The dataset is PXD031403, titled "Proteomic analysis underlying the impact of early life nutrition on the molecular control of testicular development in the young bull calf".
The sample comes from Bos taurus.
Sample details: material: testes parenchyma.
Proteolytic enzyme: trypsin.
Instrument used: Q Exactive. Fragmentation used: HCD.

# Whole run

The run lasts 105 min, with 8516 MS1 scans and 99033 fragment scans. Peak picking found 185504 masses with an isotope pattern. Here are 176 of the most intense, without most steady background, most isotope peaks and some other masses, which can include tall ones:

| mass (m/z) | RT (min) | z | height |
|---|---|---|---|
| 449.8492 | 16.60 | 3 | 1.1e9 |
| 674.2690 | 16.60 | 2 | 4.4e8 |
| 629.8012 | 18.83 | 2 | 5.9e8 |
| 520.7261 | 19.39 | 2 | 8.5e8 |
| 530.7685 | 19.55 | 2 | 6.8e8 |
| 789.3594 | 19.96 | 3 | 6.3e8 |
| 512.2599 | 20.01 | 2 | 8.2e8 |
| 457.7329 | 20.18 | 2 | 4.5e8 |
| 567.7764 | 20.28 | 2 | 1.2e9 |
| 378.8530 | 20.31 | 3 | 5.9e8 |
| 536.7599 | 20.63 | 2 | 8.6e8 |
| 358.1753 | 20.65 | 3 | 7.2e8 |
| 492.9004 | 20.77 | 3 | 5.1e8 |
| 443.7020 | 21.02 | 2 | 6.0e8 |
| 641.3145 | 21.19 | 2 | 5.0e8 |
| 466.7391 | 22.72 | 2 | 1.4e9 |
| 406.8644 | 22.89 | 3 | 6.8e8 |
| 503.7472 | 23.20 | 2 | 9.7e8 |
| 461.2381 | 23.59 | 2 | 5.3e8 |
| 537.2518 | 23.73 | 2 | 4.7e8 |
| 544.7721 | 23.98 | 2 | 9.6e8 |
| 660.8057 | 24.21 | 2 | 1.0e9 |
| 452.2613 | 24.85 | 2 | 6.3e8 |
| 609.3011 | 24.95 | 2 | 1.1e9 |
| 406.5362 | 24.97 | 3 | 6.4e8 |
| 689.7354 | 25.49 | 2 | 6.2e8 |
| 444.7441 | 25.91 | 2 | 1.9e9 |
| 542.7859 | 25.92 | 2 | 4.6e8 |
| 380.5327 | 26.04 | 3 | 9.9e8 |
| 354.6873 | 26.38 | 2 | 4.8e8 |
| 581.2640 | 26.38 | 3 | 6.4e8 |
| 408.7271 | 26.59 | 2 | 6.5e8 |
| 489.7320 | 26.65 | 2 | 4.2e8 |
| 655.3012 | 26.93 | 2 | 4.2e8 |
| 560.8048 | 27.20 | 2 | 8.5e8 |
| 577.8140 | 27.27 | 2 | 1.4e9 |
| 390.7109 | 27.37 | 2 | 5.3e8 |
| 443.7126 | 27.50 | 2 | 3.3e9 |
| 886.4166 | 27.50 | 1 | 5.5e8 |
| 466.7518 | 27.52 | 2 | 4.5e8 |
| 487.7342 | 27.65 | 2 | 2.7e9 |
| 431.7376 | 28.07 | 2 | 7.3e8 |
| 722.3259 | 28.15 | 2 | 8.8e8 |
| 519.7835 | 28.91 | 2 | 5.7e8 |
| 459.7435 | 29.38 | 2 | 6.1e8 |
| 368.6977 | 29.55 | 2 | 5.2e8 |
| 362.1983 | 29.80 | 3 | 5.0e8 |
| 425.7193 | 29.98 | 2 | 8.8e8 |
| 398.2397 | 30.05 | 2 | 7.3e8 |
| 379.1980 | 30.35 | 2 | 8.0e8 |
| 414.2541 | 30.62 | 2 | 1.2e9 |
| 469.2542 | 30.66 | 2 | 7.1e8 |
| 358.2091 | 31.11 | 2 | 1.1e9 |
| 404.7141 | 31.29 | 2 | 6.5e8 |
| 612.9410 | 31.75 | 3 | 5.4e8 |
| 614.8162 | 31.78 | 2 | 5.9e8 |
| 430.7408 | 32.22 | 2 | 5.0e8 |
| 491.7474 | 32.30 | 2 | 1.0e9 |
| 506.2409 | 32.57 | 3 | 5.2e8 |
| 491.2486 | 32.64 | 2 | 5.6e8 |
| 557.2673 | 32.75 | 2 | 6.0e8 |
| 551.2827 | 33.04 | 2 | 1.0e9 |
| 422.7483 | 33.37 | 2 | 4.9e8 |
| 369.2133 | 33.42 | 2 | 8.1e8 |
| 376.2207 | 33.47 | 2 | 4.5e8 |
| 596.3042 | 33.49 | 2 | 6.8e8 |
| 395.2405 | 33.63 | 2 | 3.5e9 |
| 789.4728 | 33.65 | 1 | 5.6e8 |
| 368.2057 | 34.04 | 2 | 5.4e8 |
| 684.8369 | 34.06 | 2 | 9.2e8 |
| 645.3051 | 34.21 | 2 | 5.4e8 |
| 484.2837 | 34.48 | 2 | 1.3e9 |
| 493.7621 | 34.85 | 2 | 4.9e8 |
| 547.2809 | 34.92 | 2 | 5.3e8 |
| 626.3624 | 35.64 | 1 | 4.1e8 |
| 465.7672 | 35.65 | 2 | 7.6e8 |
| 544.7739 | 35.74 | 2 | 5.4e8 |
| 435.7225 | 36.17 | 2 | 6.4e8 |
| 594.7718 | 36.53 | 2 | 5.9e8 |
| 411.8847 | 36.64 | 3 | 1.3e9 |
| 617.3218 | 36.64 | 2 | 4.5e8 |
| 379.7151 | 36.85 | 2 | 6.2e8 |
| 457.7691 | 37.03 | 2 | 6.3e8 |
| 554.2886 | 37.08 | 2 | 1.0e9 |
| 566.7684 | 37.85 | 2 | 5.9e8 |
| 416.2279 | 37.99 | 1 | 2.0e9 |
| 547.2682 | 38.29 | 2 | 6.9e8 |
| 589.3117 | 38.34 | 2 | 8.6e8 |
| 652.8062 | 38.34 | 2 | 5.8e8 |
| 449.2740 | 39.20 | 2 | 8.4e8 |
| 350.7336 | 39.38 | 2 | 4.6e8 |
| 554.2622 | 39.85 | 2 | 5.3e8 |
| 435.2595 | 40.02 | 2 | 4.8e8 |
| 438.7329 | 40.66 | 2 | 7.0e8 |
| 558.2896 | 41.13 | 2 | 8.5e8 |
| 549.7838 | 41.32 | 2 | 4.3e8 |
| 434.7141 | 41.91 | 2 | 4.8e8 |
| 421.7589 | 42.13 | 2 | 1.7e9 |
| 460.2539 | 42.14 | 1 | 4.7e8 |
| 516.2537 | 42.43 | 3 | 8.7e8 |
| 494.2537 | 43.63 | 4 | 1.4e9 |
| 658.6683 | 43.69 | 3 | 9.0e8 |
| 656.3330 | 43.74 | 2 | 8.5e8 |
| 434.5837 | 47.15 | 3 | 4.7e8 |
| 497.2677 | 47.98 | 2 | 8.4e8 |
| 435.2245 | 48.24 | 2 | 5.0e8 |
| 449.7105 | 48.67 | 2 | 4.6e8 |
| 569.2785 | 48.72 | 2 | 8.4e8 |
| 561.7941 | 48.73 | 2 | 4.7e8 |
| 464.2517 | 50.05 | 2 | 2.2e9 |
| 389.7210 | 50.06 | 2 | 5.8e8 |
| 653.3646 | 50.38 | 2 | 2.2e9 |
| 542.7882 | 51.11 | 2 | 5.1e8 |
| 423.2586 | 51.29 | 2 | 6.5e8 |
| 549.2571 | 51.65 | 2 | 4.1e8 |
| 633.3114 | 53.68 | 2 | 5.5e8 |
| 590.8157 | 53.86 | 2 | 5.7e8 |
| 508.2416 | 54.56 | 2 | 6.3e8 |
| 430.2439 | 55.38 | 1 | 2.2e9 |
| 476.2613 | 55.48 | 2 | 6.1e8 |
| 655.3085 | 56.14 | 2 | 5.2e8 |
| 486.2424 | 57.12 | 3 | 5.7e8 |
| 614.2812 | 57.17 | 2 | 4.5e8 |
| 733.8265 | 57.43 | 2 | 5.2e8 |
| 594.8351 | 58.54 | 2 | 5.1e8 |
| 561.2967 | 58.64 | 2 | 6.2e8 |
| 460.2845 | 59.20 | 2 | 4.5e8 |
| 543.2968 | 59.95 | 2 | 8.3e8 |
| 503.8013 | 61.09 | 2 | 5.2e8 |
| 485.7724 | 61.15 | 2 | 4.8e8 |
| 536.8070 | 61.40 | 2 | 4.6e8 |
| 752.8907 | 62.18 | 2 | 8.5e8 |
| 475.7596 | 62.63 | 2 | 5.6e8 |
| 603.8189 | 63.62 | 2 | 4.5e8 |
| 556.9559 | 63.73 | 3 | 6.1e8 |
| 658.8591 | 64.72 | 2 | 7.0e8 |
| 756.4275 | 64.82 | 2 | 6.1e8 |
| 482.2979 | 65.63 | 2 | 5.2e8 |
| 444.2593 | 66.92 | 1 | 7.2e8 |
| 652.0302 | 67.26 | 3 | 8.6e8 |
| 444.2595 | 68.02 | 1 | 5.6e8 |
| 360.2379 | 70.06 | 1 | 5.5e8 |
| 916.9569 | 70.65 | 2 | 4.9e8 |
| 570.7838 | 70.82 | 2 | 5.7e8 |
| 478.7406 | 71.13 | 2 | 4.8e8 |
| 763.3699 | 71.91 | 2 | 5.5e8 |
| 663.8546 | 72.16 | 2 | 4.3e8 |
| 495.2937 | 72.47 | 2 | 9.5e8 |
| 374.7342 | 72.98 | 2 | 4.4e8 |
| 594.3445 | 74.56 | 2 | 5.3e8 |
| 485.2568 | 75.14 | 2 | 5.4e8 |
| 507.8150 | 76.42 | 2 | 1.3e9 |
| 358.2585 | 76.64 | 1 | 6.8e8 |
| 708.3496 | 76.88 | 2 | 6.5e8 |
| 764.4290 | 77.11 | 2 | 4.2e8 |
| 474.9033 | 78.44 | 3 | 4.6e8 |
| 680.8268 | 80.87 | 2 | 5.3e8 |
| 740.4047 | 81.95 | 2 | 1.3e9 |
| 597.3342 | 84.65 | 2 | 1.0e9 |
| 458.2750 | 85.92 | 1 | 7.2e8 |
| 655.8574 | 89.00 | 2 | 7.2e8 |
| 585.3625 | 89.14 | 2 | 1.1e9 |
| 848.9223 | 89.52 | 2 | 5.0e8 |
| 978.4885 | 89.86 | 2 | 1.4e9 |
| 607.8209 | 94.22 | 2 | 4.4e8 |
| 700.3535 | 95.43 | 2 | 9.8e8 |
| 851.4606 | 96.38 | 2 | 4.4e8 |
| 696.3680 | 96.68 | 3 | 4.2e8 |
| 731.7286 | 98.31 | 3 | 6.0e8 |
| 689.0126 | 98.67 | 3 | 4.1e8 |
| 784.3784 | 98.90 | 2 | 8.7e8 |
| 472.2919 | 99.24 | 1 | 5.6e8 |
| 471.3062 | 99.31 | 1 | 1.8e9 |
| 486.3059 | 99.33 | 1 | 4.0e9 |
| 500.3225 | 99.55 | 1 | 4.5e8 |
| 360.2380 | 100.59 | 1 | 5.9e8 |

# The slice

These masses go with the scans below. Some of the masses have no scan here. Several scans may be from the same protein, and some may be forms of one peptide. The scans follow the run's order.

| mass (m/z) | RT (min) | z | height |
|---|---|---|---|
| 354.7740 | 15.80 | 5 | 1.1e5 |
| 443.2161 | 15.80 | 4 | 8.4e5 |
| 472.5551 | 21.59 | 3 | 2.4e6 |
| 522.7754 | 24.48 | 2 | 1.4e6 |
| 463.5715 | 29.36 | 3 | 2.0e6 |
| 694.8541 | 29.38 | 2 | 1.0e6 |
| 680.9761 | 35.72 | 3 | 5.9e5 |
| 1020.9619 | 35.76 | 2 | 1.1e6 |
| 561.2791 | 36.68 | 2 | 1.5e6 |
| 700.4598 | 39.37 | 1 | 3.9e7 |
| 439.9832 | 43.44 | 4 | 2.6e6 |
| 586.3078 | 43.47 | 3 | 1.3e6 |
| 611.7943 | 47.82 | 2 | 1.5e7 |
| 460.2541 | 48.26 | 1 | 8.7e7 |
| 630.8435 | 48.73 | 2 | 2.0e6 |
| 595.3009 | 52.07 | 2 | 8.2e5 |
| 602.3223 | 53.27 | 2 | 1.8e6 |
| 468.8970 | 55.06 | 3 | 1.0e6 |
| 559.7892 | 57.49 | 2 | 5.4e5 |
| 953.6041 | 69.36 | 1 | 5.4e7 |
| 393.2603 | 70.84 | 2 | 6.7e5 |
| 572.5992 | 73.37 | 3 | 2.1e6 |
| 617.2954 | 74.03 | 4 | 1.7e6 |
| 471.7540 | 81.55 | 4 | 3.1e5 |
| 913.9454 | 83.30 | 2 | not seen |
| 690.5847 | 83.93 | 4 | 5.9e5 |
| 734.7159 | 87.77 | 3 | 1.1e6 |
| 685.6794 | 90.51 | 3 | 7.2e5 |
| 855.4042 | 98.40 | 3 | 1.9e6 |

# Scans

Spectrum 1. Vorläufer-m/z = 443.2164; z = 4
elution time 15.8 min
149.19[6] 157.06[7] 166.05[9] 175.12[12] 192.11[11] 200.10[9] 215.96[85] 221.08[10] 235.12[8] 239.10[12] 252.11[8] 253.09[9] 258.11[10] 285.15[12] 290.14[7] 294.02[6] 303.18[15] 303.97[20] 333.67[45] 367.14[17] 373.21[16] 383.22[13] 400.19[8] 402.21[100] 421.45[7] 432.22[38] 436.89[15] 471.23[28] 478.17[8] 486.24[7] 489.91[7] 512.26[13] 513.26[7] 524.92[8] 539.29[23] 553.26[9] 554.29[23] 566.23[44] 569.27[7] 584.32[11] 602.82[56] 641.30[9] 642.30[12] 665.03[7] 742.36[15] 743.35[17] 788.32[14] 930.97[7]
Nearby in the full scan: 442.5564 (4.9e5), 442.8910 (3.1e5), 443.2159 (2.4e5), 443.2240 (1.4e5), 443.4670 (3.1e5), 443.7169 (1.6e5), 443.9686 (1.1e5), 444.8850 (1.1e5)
Hits:
1. AQNHDPGVREPHEGAR | confident
Explained peaks: [(175.12, "y1"), (303.18, "y3"), (432.22, "y4"), (285.15, "y5^2+"), (333.67, "y6^2+"), (554.29, "y10^2+"), (602.82, "y11^2+"), (402.21, "y11^3+"), (486.24, "y13^3+"), (200.10, "b2"), (566.23, "b5"), (235.12, "int. PH"), (252.11, "int. NH"), (253.09, "int. HD"), (258.11, "int. EGA"), (367.14, "int. NHD"), (539.29, "int. PGVRE")]
Probably co-isolated: RDQALTEEHAR/3 at m/z 442.56, with y3 383.22, b3 400.19, b4 471.23, y4 512.26, b5 584.32, y5 641.30, y6 742.36

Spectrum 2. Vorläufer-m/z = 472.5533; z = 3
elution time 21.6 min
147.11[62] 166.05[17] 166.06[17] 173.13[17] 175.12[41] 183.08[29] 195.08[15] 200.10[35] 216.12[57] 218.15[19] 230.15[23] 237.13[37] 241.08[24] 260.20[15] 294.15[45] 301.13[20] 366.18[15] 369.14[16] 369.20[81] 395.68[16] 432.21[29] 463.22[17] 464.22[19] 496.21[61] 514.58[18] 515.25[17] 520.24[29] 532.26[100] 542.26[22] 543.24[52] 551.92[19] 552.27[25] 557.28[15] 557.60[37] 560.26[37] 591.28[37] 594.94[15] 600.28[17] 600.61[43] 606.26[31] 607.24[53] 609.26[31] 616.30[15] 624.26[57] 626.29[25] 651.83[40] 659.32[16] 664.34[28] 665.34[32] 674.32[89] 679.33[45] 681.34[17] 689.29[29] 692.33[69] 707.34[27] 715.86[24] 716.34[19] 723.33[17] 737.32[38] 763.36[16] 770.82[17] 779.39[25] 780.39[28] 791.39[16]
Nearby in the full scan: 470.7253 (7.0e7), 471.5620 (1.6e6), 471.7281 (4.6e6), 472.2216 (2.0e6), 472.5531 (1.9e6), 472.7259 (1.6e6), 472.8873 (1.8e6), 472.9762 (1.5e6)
Hits:
1. VHEQDQFYGHR | confident
Explained peaks: [(175.12, "y1"), (369.20, "y3"), (532.26, "y4"), (679.33, "y5"), (237.13, "b2"), (366.18, "b3"), (609.26, "b5"), (737.32, "b6"), (395.68, "y6-17^2+")]

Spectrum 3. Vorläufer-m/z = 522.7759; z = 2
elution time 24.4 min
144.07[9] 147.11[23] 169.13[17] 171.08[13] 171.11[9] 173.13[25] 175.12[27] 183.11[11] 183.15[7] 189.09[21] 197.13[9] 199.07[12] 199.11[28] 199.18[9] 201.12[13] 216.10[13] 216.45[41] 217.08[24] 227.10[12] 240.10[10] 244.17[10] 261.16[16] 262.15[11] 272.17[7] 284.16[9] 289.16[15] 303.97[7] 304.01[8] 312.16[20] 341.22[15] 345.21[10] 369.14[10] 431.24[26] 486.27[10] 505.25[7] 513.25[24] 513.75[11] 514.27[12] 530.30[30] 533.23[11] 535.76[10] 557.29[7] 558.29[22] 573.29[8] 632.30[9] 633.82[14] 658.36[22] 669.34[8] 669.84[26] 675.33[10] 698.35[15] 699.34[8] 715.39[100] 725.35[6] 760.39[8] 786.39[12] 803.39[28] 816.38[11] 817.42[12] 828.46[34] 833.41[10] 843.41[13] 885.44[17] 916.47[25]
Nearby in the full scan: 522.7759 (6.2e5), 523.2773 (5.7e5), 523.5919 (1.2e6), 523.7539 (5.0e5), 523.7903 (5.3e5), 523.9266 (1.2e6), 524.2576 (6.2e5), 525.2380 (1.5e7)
Hits:
1. DTLGQVQQR | confident
Explained peaks: [(175.12, "y1"), (431.24, "y3"), (530.30, "y4"), (658.36, "y5"), (715.39, "y6"), (828.46, "y7"), (217.08, "b2"), (698.35, "y6-17"), (199.07, "b2-18"), (312.16, "b3-18"), (725.35, "b7-17"), (189.09, "a2"), (514.27, "precursor-17^2+")]

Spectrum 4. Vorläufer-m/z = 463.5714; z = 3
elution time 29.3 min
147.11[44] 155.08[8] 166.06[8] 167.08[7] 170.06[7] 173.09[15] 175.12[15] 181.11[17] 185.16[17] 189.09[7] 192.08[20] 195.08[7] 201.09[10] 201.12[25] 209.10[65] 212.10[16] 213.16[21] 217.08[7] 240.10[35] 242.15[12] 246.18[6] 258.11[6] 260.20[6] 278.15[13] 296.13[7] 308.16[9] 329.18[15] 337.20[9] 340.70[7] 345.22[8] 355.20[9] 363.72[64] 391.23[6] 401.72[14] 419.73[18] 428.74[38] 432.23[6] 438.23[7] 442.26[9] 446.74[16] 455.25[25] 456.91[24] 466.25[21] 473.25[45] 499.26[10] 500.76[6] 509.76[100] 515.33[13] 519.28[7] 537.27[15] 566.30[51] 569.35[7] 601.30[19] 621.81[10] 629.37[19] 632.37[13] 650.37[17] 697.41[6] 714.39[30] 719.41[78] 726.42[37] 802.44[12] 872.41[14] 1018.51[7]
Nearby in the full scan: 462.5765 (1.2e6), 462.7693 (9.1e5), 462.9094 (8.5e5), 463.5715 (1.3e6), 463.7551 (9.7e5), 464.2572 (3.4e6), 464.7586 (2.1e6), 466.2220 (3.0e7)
Hits:
1. EQLSEEAREGIK | confident
Explained peaks: [(147.11, "y1"), (260.20, "y2"), (337.20, "y6^2+"), (802.44, "y7"), (401.72, "y7^2+"), (466.25, "y8^2+"), (1018.51, "y9"), (509.76, "y9^2+"), (566.30, "y10^2+"), (258.11, "b2"), (500.76, "y9-18^2+"), (240.10, "b2-18"), (329.18, "int. QLS")]
Probably co-isolated: AHSIQIMK/2 at m/z 464.26, with b2 209.10, y2 278.15, b3 296.13, y3 391.23, b5 537.27, y6 719.41

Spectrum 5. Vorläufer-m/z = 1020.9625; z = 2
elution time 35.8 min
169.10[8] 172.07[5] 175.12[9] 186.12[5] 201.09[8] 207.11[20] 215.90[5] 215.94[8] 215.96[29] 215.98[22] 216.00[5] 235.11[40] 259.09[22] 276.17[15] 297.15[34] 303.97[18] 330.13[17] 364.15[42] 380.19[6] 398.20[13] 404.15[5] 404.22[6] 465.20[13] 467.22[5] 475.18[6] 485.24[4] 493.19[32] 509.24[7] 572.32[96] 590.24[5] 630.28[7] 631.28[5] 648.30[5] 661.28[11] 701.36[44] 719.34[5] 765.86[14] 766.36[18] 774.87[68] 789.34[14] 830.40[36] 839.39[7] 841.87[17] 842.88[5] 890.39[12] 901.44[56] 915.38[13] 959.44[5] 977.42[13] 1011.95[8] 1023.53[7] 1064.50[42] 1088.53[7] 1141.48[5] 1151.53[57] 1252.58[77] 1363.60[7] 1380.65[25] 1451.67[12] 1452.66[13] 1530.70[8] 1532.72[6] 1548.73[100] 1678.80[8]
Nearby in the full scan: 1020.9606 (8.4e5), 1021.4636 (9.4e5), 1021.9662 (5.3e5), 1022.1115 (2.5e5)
Hits:
1. YAEEPAQTSYAEEPAQTR | confident
Explained peaks: [(175.12, "y1"), (276.17, "y2"), (404.22, "y3"), (572.32, "y5"), (701.36, "y6"), (830.40, "y7"), (901.44, "y8"), (1064.50, "y9"), (1151.53, "y10"), (1252.58, "y11"), (1380.65, "y12"), (1451.67, "y13"), (1548.73, "y14"), (774.87, "y14^2+"), (839.39, "y15^2+"), (235.11, "b2"), (364.15, "b3"), (493.19, "b4"), (590.24, "b5"), (661.28, "b6"), (789.34, "b7"), (890.39, "b8"), (977.42, "b9"), (1363.60, "y12-17"), (1530.70, "y14-18"), (765.86, "y14-18^2+"), (766.36, "y14-17^2+"), (475.18, "b4-18"), (207.11, "a2"), (465.20, "a4"), (1011.95, "precursor-18^2+"), (169.10, "int. PA"), (201.09, "int. AE"), (259.09, "int. EE"), (297.15, "int. PAQ"), (330.13, "int. AEE"), (398.20, "int. PAQT"), (485.24, "int. PAQTS"), (648.30, "int. PAQTSY"), (1452.66, "y13 13C")]

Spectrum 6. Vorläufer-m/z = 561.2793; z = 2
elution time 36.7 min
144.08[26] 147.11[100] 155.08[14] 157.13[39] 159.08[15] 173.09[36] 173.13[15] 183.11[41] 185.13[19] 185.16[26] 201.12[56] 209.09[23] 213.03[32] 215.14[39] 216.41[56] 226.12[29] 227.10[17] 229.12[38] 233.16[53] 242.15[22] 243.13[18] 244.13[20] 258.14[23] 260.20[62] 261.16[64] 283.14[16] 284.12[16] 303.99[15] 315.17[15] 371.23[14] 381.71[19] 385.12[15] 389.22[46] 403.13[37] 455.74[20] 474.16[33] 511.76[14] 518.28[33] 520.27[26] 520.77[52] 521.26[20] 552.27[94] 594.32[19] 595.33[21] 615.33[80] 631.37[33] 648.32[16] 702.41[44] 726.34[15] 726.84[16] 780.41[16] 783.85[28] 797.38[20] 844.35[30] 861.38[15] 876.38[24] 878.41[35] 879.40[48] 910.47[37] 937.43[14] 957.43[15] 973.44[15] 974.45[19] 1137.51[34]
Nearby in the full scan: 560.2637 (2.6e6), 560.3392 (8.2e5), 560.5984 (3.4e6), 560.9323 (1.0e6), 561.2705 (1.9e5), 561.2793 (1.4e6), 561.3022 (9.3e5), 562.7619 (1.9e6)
Hits:
1. QGSM(ox)ALEELK | confident
Explained peaks: [(147.11, "y1"), (260.20, "y2"), (518.28, "y4"), (631.37, "y5"), (702.41, "y6"), (371.23, "y3-18"), (403.13, "b4-17"), (474.16, "b5-17"), (844.35, "b8-18"), (552.27, "precursor-18^2+")]

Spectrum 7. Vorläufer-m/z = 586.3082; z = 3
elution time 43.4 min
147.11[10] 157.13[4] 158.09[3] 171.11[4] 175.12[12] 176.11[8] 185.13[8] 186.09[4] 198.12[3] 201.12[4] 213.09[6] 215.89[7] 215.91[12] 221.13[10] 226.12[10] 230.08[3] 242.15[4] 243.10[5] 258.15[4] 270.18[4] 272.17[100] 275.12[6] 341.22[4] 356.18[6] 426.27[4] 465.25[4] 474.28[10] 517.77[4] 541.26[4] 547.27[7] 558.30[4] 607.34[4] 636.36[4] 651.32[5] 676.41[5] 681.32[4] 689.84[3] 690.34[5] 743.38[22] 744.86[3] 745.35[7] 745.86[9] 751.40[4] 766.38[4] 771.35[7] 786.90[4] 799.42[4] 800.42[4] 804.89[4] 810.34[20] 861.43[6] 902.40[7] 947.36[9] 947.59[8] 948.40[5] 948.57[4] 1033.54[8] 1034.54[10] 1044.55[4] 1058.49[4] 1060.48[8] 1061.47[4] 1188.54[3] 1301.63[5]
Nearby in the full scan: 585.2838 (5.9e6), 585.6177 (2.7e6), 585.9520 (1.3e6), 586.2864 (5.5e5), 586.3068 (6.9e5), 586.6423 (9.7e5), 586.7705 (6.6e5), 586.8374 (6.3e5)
Hits:
1. LALQLHPDRNPDDPR | fairly confident
Explained peaks: [(175.12, "y1"), (272.17, "y2"), (541.26, "y9^2+"), (786.90, "y13^2+"), (185.13, "b2"), (426.27, "b4"), (676.41, "b6"), (743.38, "b13^2+"), (158.09, "y1-17"), (157.13, "a2")]

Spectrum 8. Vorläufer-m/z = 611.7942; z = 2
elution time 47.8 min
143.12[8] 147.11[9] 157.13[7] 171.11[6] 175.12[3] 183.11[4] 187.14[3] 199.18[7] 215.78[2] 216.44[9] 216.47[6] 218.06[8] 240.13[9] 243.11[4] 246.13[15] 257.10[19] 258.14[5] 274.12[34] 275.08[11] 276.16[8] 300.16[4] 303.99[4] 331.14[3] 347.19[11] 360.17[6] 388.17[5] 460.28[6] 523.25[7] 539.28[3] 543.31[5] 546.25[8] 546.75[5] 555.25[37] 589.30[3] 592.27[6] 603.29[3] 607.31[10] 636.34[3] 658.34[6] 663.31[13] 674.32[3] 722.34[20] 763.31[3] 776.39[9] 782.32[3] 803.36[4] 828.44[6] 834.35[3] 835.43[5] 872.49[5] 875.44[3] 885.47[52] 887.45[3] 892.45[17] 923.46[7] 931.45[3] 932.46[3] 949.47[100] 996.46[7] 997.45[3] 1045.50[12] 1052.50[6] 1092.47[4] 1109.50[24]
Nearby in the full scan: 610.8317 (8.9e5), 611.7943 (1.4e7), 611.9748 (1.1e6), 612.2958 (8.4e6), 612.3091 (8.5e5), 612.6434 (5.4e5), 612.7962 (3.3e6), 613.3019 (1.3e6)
Hits:
1. IC(cam)GGLDM(ox)LAEK | confident
Explained peaks: [(147.11, "y1"), (276.16, "y2"), (347.19, "y3"), (460.28, "y4"), (607.31, "y5"), (722.34, "y6"), (835.43, "y7"), (892.45, "y8"), (949.47, "y9"), (1109.50, "y10"), (555.25, "y10^2+"), (274.12, "b2"), (331.14, "b3"), (388.17, "b4"), (763.31, "b7"), (258.14, "y2-18"), (543.31, "y5-64"), (589.30, "y5-18"), (658.34, "y6-64"), (828.44, "y8-64"), (885.47, "y9-64"), (931.45, "y9-18"), (1045.50, "y10-64"), (1092.47, "y10-17"), (523.25, "y10-64^2+"), (546.25, "y10-18^2+"), (246.13, "a2"), (360.17, "a4"), (143.12, "int. GL-28"), (171.11, "int. GL"), (218.06, "int. C(cam)G"), (275.08, "int. C(cam)GG"), (932.46, "y9-18 13C")]

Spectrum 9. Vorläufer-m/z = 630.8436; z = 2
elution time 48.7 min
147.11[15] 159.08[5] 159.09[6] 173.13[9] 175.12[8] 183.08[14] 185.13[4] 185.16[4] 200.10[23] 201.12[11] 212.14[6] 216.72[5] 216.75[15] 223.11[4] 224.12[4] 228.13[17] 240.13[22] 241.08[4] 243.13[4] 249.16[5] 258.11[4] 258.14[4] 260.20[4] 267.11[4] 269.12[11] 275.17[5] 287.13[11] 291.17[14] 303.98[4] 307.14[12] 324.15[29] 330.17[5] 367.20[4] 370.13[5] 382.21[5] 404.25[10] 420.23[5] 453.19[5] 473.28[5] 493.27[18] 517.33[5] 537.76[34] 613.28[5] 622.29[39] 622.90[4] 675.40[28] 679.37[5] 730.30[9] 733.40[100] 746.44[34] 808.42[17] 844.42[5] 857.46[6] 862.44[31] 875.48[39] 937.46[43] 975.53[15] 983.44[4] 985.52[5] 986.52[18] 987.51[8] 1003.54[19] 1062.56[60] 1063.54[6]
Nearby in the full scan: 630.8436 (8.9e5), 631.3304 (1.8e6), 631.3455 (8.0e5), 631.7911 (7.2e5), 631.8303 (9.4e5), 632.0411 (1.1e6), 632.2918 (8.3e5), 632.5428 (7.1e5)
Hits:
1. GTVQEAGTLLGSK | confident
Explained peaks: [(147.11, "y1"), (291.17, "y3"), (404.25, "y4"), (517.33, "y5"), (675.40, "y7"), (746.44, "y8"), (875.48, "y9"), (1003.54, "y10"), (159.08, "b2"), (258.14, "b3"), (857.46, "y9-18"), (985.52, "y10-18"), (986.52, "y10-17"), (493.27, "y10-18^2+"), (240.13, "b3-18"), (258.11, "int. EAG")]

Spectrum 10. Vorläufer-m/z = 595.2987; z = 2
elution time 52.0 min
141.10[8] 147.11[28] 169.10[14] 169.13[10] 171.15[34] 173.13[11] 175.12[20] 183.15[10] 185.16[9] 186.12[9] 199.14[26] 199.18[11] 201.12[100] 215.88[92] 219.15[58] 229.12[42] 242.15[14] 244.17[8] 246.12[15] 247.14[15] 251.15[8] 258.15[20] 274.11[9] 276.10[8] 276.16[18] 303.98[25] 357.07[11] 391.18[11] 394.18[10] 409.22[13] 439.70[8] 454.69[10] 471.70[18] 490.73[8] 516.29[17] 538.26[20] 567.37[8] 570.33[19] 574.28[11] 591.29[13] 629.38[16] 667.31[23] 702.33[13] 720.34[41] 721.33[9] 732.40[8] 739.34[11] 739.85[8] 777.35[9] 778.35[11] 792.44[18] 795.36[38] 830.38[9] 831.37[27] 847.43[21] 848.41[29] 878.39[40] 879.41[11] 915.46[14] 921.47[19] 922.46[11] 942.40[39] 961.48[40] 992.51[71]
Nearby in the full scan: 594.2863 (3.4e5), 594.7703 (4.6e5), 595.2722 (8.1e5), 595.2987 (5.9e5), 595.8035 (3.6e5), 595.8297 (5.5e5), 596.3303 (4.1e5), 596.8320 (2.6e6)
Hits:
1. DILQETVDEK | confident
Explained peaks: [(147.11, "y1"), (276.16, "y2"), (391.18, "y3"), (591.29, "y5"), (720.34, "y6"), (848.41, "y7"), (961.48, "y8"), (229.12, "b2"), (258.15, "y2-18"), (574.28, "y5-17"), (702.33, "y6-18"), (830.38, "y7-18"), (831.37, "y7-17"), (201.12, "a2")]
Probably co-isolated: VVAEYLNGAVR/2 at m/z 595.83, with y1 175.12, b2 199.14, y5 516.29, y7 792.44, y8 921.47, y9 992.51

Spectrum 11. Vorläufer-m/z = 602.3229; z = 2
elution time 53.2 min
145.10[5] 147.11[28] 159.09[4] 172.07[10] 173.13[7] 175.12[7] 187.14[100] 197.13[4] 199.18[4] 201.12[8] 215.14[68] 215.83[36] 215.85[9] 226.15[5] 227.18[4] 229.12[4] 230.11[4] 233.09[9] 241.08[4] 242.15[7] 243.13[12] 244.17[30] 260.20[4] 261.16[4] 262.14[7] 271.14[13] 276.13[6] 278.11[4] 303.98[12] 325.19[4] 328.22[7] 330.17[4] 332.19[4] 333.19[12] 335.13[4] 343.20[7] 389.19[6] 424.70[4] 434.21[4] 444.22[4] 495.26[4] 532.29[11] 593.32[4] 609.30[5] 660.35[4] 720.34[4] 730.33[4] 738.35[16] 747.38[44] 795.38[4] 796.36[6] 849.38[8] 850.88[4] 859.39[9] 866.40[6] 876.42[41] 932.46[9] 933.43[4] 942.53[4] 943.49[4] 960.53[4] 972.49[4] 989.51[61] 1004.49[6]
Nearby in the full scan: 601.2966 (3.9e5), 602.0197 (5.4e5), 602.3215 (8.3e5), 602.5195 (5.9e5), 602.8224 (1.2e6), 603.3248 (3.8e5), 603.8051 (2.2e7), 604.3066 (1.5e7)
Hits:
1. TLLESQAQWK | confident
Explained peaks: [(147.11, "y1"), (333.19, "y2"), (532.29, "y4"), (660.35, "y5"), (747.38, "y6"), (876.42, "y7"), (989.51, "y8"), (495.26, "y8^2+"), (215.14, "b2"), (328.22, "b3"), (444.22, "y3-17"), (859.39, "y7-17"), (972.49, "y8-17"), (197.13, "b2-18"), (187.14, "a2"), (593.32, "precursor-18^2+"), (199.18, "int. LL-28"), (227.18, "int. LL"), (243.13, "int. LE"), (330.17, "int. LES"), (159.09, "Imm-W")]

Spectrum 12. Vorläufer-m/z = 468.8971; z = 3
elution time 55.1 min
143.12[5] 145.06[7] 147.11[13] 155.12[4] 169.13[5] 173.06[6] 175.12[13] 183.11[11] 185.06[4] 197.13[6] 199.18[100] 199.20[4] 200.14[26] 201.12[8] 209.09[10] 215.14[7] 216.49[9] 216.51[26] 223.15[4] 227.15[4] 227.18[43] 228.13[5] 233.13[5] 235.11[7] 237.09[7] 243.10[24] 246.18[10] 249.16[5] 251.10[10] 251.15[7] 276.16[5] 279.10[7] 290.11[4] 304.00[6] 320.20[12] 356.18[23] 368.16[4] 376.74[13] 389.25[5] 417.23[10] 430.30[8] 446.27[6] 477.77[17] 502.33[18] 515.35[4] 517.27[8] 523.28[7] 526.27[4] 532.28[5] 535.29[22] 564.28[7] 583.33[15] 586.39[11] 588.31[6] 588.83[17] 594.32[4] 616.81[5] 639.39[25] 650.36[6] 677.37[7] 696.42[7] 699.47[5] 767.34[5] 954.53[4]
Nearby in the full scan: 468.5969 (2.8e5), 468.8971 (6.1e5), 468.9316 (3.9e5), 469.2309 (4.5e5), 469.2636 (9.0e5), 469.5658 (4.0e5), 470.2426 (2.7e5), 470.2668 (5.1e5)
Hits:
1. GDYDSDIHLITR | confident
Explained peaks: [(175.12, "y1"), (276.16, "y2"), (389.25, "y3"), (502.33, "y4"), (639.39, "y5"), (320.20, "y5^2+"), (376.74, "y6^2+"), (954.53, "y8"), (477.77, "y8^2+"), (535.29, "y9^2+"), (616.81, "y10^2+"), (173.06, "b2"), (526.27, "y9-18^2+"), (145.06, "a2")]

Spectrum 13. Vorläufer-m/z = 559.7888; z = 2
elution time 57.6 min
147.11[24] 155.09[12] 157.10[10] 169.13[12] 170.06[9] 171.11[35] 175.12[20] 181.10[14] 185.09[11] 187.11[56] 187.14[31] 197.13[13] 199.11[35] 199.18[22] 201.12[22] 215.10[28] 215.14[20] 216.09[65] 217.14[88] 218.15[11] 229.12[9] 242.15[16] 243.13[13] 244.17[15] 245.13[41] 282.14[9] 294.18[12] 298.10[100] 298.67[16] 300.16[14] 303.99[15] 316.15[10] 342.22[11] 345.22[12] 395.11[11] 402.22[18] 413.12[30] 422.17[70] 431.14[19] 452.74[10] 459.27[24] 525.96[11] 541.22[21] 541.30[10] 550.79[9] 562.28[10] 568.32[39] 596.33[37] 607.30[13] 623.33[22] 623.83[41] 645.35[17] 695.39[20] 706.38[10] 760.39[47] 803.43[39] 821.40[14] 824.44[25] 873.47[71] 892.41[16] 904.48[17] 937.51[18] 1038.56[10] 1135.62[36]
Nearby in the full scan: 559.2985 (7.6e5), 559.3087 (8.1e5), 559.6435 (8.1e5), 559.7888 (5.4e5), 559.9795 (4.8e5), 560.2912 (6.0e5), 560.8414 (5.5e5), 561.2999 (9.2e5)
Hits:
1. DVTPVDFTPK | confident
Explained peaks: [(147.11, "y1"), (244.17, "y2"), (706.38, "y6"), (803.43, "y7"), (402.22, "y7^2+"), (904.48, "y8"), (452.74, "y8^2+"), (215.10, "b2"), (316.15, "b3"), (187.11, "a2"), (550.79, "precursor-18^2+")]
Probably co-isolated: TPTLQPTLEVHNGLR/3 at m/z 559.31, with y1 175.12, b2 199.11, b3 300.16, y4 459.27, b5 541.30, y5 596.33, y6 695.39, y7 824.44, y8 937.51, y10 1135.62

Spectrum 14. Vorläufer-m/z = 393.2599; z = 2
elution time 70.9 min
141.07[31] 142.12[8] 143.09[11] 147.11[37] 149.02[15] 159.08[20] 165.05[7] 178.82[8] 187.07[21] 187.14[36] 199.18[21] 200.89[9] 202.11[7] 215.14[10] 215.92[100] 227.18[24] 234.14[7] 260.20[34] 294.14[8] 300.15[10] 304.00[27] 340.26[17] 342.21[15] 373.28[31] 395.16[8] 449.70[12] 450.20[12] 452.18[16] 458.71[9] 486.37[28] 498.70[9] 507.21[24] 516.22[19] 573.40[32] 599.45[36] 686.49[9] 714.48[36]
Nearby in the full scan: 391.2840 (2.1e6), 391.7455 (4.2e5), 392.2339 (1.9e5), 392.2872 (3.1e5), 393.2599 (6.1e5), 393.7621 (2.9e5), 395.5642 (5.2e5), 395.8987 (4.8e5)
Hits:
1. ADLLLLK | fairly confident
2. ADLIILK | doubtful
Explained peaks for the first candidate: [(147.11, "y1"), (260.20, "y2"), (373.28, "y3"), (486.37, "y4"), (599.45, "y5"), (714.48, "y6"), (187.07, "b2"), (300.15, "b3"), (159.08, "a2"), (340.26, "int. LLL"), (342.21, "int. DLL")]

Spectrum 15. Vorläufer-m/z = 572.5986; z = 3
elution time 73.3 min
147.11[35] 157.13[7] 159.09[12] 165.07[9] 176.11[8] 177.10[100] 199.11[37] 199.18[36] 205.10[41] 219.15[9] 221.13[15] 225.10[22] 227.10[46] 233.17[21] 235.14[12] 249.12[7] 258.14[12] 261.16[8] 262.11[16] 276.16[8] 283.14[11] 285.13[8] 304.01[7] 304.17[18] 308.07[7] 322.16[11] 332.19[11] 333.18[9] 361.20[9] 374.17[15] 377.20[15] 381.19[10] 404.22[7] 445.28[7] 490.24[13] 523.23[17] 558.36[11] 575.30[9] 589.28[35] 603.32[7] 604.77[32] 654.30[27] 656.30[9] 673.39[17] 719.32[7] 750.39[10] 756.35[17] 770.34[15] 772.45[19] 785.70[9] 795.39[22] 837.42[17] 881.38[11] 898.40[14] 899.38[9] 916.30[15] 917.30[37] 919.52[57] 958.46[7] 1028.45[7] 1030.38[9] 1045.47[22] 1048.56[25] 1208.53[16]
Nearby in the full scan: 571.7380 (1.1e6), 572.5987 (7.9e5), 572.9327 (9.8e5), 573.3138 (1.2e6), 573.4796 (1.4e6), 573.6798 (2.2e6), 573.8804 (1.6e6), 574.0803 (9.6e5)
Hits:
1. GFGFVYFQNHDAADK | confident
Explained peaks: [(147.11, "y1"), (333.18, "y3"), (404.22, "y4"), (656.30, "y6"), (770.34, "y7"), (898.40, "y8"), (1045.47, "y9"), (523.23, "y9^2+"), (1208.53, "y10"), (604.77, "y10^2+"), (654.30, "y11^2+"), (756.35, "y13^2+"), (205.10, "b2"), (262.11, "b3"), (881.38, "y8-17"), (1028.45, "y9-17"), (490.24, "b5-18"), (719.32, "b13-17^2+"), (177.10, "a2"), (304.17, "int. GFV")]

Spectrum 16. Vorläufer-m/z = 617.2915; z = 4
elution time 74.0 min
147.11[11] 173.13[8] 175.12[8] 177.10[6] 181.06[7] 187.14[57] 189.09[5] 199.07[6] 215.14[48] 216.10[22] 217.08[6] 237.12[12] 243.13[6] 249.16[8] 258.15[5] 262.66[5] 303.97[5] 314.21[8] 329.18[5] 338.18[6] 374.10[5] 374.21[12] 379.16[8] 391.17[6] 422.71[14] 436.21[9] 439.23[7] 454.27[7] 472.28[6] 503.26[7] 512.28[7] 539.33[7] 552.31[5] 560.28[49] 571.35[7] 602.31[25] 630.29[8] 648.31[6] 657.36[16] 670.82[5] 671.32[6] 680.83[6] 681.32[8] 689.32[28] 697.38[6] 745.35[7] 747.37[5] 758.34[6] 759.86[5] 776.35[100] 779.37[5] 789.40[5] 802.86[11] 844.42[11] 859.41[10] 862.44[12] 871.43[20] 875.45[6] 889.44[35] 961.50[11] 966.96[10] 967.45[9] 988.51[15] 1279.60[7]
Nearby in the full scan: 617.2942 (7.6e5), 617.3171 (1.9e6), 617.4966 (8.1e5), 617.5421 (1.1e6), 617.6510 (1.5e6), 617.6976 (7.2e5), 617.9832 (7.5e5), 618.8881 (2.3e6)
Hits:
1. LGFSESQIDEIDHDYERDGLK | fairly confident
Explained peaks: [(147.11, "y1"), (680.83, "y11^2+"), (745.35, "y12^2+"), (802.86, "y13^2+"), (859.41, "y14^2+"), (966.96, "y16^2+"), (862.44, "b8"), (844.42, "b8-18")]
Probably co-isolated: TLVSAVGSM(ox)VLSEGEAQR/3 at m/z 617.32, with y1 175.12, b2 215.14, b3 314.21, y3 374.21, b5 472.28, y4 503.26, y5 560.28, y6 689.32, y7 776.35, y8 889.44, b10 961.50, y9 988.51, y12 1279.60

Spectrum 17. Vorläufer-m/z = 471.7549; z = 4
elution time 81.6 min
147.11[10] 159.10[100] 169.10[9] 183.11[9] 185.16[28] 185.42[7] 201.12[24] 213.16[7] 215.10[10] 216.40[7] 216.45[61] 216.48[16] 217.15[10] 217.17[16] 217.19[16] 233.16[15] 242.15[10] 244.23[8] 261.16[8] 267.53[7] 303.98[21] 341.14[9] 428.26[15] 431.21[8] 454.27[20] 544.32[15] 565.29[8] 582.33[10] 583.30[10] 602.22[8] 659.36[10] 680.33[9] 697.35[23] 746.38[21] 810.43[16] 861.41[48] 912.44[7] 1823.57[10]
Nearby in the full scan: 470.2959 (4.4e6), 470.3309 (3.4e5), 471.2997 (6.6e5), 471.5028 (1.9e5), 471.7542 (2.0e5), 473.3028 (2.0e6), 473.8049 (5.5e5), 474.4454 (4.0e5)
Hits:
1. DLKPENILVDSDFHIK as its M+1 isotope | confident
Explained peaks: [(147.11, "y1"), (544.32, "y4"), (659.36, "y5"), (746.38, "y6"), (861.41, "y7"), (431.21, "y7^2+"), (583.30, "b5"), (697.35, "b6"), (810.43, "b7"), (565.29, "b5-18"), (201.12, "a2"), (341.14, "int. PEN")]

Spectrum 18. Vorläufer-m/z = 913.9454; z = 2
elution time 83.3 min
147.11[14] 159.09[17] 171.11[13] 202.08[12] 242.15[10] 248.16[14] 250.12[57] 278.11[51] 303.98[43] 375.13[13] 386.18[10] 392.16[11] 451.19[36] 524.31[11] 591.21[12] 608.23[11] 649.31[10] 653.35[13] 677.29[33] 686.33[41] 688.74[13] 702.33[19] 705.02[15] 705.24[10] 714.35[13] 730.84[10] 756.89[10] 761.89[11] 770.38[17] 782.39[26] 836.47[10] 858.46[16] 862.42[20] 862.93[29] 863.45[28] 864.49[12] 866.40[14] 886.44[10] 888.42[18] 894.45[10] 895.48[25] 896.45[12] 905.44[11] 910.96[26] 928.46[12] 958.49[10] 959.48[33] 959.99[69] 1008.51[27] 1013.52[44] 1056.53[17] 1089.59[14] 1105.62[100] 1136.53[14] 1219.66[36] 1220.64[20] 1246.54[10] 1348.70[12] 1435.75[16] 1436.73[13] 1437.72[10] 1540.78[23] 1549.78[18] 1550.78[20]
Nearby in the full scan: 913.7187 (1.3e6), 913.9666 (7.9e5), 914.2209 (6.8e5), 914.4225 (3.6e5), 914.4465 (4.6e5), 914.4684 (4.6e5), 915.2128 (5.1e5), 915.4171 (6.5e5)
Hits:
1. NYNSENPIIEEYLTK | confident
Explained peaks: [(147.11, "y1"), (248.16, "y2"), (524.31, "y4"), (653.35, "y5"), (782.39, "y6"), (895.48, "y7"), (1105.62, "y9"), (1219.66, "y10"), (1348.70, "y11"), (1435.75, "y12"), (1549.78, "y13"), (278.11, "b2"), (392.16, "b3"), (608.23, "b5"), (375.13, "b3-17"), (591.21, "b5-17"), (705.24, "b6-17"), (250.12, "a2"), (905.44, "precursor-17^2+"), (1550.78, "y13 13C")]

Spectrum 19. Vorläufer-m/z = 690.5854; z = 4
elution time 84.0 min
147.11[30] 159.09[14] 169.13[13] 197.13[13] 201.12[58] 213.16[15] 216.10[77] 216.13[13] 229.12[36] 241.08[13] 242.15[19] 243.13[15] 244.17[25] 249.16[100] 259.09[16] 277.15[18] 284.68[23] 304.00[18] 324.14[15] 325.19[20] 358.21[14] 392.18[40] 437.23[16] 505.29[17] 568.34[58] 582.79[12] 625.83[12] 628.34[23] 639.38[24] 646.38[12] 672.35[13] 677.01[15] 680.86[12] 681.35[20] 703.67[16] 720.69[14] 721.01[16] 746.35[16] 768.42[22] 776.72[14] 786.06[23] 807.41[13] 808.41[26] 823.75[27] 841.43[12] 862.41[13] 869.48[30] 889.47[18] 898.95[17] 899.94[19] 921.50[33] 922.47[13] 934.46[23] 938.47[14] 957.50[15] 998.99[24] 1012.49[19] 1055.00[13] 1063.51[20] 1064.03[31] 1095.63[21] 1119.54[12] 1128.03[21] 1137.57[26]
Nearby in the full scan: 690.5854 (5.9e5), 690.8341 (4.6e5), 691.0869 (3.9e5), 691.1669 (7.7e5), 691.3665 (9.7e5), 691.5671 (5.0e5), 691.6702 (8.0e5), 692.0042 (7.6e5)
Hits:
1. YLDLEEEADTTHAFDLGQNHSILK | fairly confident
Explained peaks: [(147.11, "y1"), (505.29, "y9^2+"), (841.43, "y15^2+"), (898.95, "y16^2+"), (934.46, "y17^2+"), (998.99, "y18^2+"), (1063.51, "y19^2+"), (1128.03, "y20^2+"), (277.15, "b2"), (392.18, "b3"), (1055.00, "y19-17^2+"), (249.16, "a2")]

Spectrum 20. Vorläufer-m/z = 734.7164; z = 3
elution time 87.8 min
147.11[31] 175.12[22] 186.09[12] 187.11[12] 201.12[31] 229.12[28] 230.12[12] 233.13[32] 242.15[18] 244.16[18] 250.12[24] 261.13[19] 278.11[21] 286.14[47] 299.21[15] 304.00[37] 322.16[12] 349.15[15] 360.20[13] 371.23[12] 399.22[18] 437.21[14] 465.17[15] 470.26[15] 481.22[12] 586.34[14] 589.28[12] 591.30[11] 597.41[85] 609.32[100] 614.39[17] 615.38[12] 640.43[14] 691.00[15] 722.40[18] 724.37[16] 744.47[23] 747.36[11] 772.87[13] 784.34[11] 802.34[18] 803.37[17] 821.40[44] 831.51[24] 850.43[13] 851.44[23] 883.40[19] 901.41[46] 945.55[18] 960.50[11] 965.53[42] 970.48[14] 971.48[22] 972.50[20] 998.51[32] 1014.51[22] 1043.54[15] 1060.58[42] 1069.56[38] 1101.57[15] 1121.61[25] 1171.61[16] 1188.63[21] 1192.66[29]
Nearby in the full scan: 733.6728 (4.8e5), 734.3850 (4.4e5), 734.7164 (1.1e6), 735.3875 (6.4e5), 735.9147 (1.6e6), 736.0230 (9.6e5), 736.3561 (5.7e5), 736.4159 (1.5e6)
Hits:
1. TNHQGTYVLQDNSFPLLVR | confident
Explained peaks: [(175.12, "y1"), (597.41, "y5"), (299.21, "y5^2+"), (744.47, "y6"), (831.51, "y7"), (945.55, "y8"), (1060.58, "y9"), (1188.63, "y10"), (481.22, "b4"), (802.34, "b7"), (901.41, "b8"), (1014.51, "b9"), (803.37, "b14^2+"), (1043.54, "y9-17"), (1171.61, "y10-17"), (784.34, "b7-18"), (883.40, "b8-18"), (1101.57, "precursor^2+")]
Probably co-isolated: NYAGVFTDAGLTLK/2 at m/z 735.39, with y1 147.11, b2 278.11, b3 349.15, y9 965.53, y11 1121.61, y12 1192.66

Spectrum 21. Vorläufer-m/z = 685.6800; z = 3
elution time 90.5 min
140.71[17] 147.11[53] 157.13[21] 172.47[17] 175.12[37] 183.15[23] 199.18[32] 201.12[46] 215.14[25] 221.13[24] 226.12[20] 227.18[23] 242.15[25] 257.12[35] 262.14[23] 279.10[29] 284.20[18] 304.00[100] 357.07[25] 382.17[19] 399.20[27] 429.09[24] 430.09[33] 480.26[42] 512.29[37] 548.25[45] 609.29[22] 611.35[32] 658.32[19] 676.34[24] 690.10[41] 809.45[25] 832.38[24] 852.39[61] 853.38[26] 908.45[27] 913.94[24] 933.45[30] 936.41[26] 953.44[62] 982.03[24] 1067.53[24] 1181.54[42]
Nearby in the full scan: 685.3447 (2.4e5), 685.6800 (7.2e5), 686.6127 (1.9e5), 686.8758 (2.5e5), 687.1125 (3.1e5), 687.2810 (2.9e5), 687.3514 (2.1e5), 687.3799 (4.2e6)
Hits: unassigned

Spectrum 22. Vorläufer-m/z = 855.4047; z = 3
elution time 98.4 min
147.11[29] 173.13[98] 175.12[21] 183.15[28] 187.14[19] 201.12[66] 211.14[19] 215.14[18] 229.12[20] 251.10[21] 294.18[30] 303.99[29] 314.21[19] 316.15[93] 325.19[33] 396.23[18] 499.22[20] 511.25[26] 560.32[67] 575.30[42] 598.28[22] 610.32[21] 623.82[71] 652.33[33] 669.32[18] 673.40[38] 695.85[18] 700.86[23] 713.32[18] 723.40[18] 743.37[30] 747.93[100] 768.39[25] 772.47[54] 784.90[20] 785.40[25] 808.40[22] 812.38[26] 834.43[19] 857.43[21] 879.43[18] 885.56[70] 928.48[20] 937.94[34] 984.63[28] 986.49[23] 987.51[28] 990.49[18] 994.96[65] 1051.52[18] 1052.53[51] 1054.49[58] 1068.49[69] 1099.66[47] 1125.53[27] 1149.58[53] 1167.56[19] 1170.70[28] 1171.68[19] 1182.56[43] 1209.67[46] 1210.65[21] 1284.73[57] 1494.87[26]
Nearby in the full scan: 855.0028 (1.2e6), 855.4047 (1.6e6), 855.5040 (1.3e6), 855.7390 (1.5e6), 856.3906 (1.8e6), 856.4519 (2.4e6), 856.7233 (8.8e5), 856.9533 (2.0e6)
Hits:
1. SLDLFN(deam)C(cam)EVTNLNDYRESVFK | leaning
2. SLDLFNC(cam)EVTN(deam)LNDYRESVFK | doubtful
3. SLDLFNC(cam)EVTNLN(deam)DYRESVFK | doubtful
Explained peaks for the first candidate: [(147.11, "y1"), (294.18, "y2"), (743.37, "y12^2+"), (857.43, "y14^2+"), (994.96, "y16^2+"), (1068.49, "y17^2+"), (201.12, "b2"), (316.15, "b3"), (173.13, "a2")]

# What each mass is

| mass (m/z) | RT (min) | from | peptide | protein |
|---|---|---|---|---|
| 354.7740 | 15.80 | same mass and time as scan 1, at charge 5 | AQNHDPGVREPHEGAR | DNAJB2 |
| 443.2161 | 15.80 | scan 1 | AQNHDPGVREPHEGAR | DNAJB2 |
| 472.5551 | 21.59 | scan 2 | VHEQDQFYGHR | PEG3 |
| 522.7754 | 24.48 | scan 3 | DTLGQVQQR | CALCOCO1 |
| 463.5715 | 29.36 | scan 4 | EQLSEEAREGIK | DNAJB11 |
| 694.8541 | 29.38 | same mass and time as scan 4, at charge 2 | EQLSEEAREGIK | DNAJB11 |
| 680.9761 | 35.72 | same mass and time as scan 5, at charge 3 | YAEEPAQTSYAEEPAQTR | PEG3 |
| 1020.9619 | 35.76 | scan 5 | YAEEPAQTSYAEEPAQTR | PEG3 |
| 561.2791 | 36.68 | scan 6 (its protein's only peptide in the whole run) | QGSM(ox)ALEELK | SPN (rests on one peptide) |
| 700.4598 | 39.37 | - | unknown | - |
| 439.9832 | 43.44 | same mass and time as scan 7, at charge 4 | LALQLHPDRNPDDPR | DNAJB11 |
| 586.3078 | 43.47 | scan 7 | LALQLHPDRNPDDPR | DNAJB11 |
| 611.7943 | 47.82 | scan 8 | IC(cam)GGLDM(ox)LAEK | ANP32B |
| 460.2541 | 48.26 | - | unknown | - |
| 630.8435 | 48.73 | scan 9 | GTVQEAGTLLGSK | ANKMY2 |
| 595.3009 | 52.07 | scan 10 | DILQETVDEK | CEP135 |
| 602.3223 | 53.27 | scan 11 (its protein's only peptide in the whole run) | TLLESQAQWK | Intercellular adhesion molecule N-terminal domain-containing protein (A0A3Q1LWY8) (rests on one peptide) |
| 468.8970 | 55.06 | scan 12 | GDYDSDIHLITR | CEP135 |
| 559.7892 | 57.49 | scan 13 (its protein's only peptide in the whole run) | DVTPVDFTPK | GPATCH1 (rests on one peptide) |
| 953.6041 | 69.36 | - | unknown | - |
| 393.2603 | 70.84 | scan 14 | ADLLLLK | GTF3C2 |
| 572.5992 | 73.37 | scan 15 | GFGFVYFQNHDAADK | HNRNPA0 |
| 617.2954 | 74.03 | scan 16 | LGFSESQIDEIDHDYERDGLK | RIPK1 |
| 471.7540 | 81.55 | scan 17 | DLKPENILVDSDFHIK as its M+1 isotope | RIPK1 |
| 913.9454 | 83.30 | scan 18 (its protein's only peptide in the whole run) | NYNSENPIIEEYLTK | OAS1Y (rests on one peptide) |
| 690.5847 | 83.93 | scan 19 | YLDLEEEADTTHAFDLGQNHSILK | BAG5 |
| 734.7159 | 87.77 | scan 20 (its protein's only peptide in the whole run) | TNHQGTYVLQDNSFPLLVR | TRAPPC6A (rests on one peptide) |
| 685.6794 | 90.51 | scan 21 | unknown | - |
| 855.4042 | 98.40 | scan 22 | SLDLFN(deam)C(cam)EVTNLNDYRESVFK (site uncertain) | ANP32B |

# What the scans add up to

- Scans 2 and 5: 2 peptides of Paternally-expressed gene 3 protein (PEG3, A0A3Q1LMU6). These scans cover residues 1622-1639 and 1996-2006 of its 2382 residues.
- Scans 4 and 7: 2 peptides of DnaJ homolog subfamily B member 11 (DNAJB11, Q3ZBA6). These scans cover residues 48-62 and 329-340 of its 358 residues.
- Scans 8 and 22: 2 peptides of Acidic leucine-rich nuclear phosphoprotein 32 family member B (ANP32B, Q3SZC6). These scans cover residues 76-86 and 117-137 of its 261 residues.
- Scans 10 and 12: 2 peptides of Centrosomal protein 135 (CEP135, F1ME99). These scans cover residues 492-503 and 686-695 of its 1088 residues.
- Scans 16 and 17: 2 peptides of Receptor-interacting serine/threonine-protein kinase 1 (RIPK1, A0AAF6DMH7). These scans cover residues 138-153 and 603-623 of its 669 residues.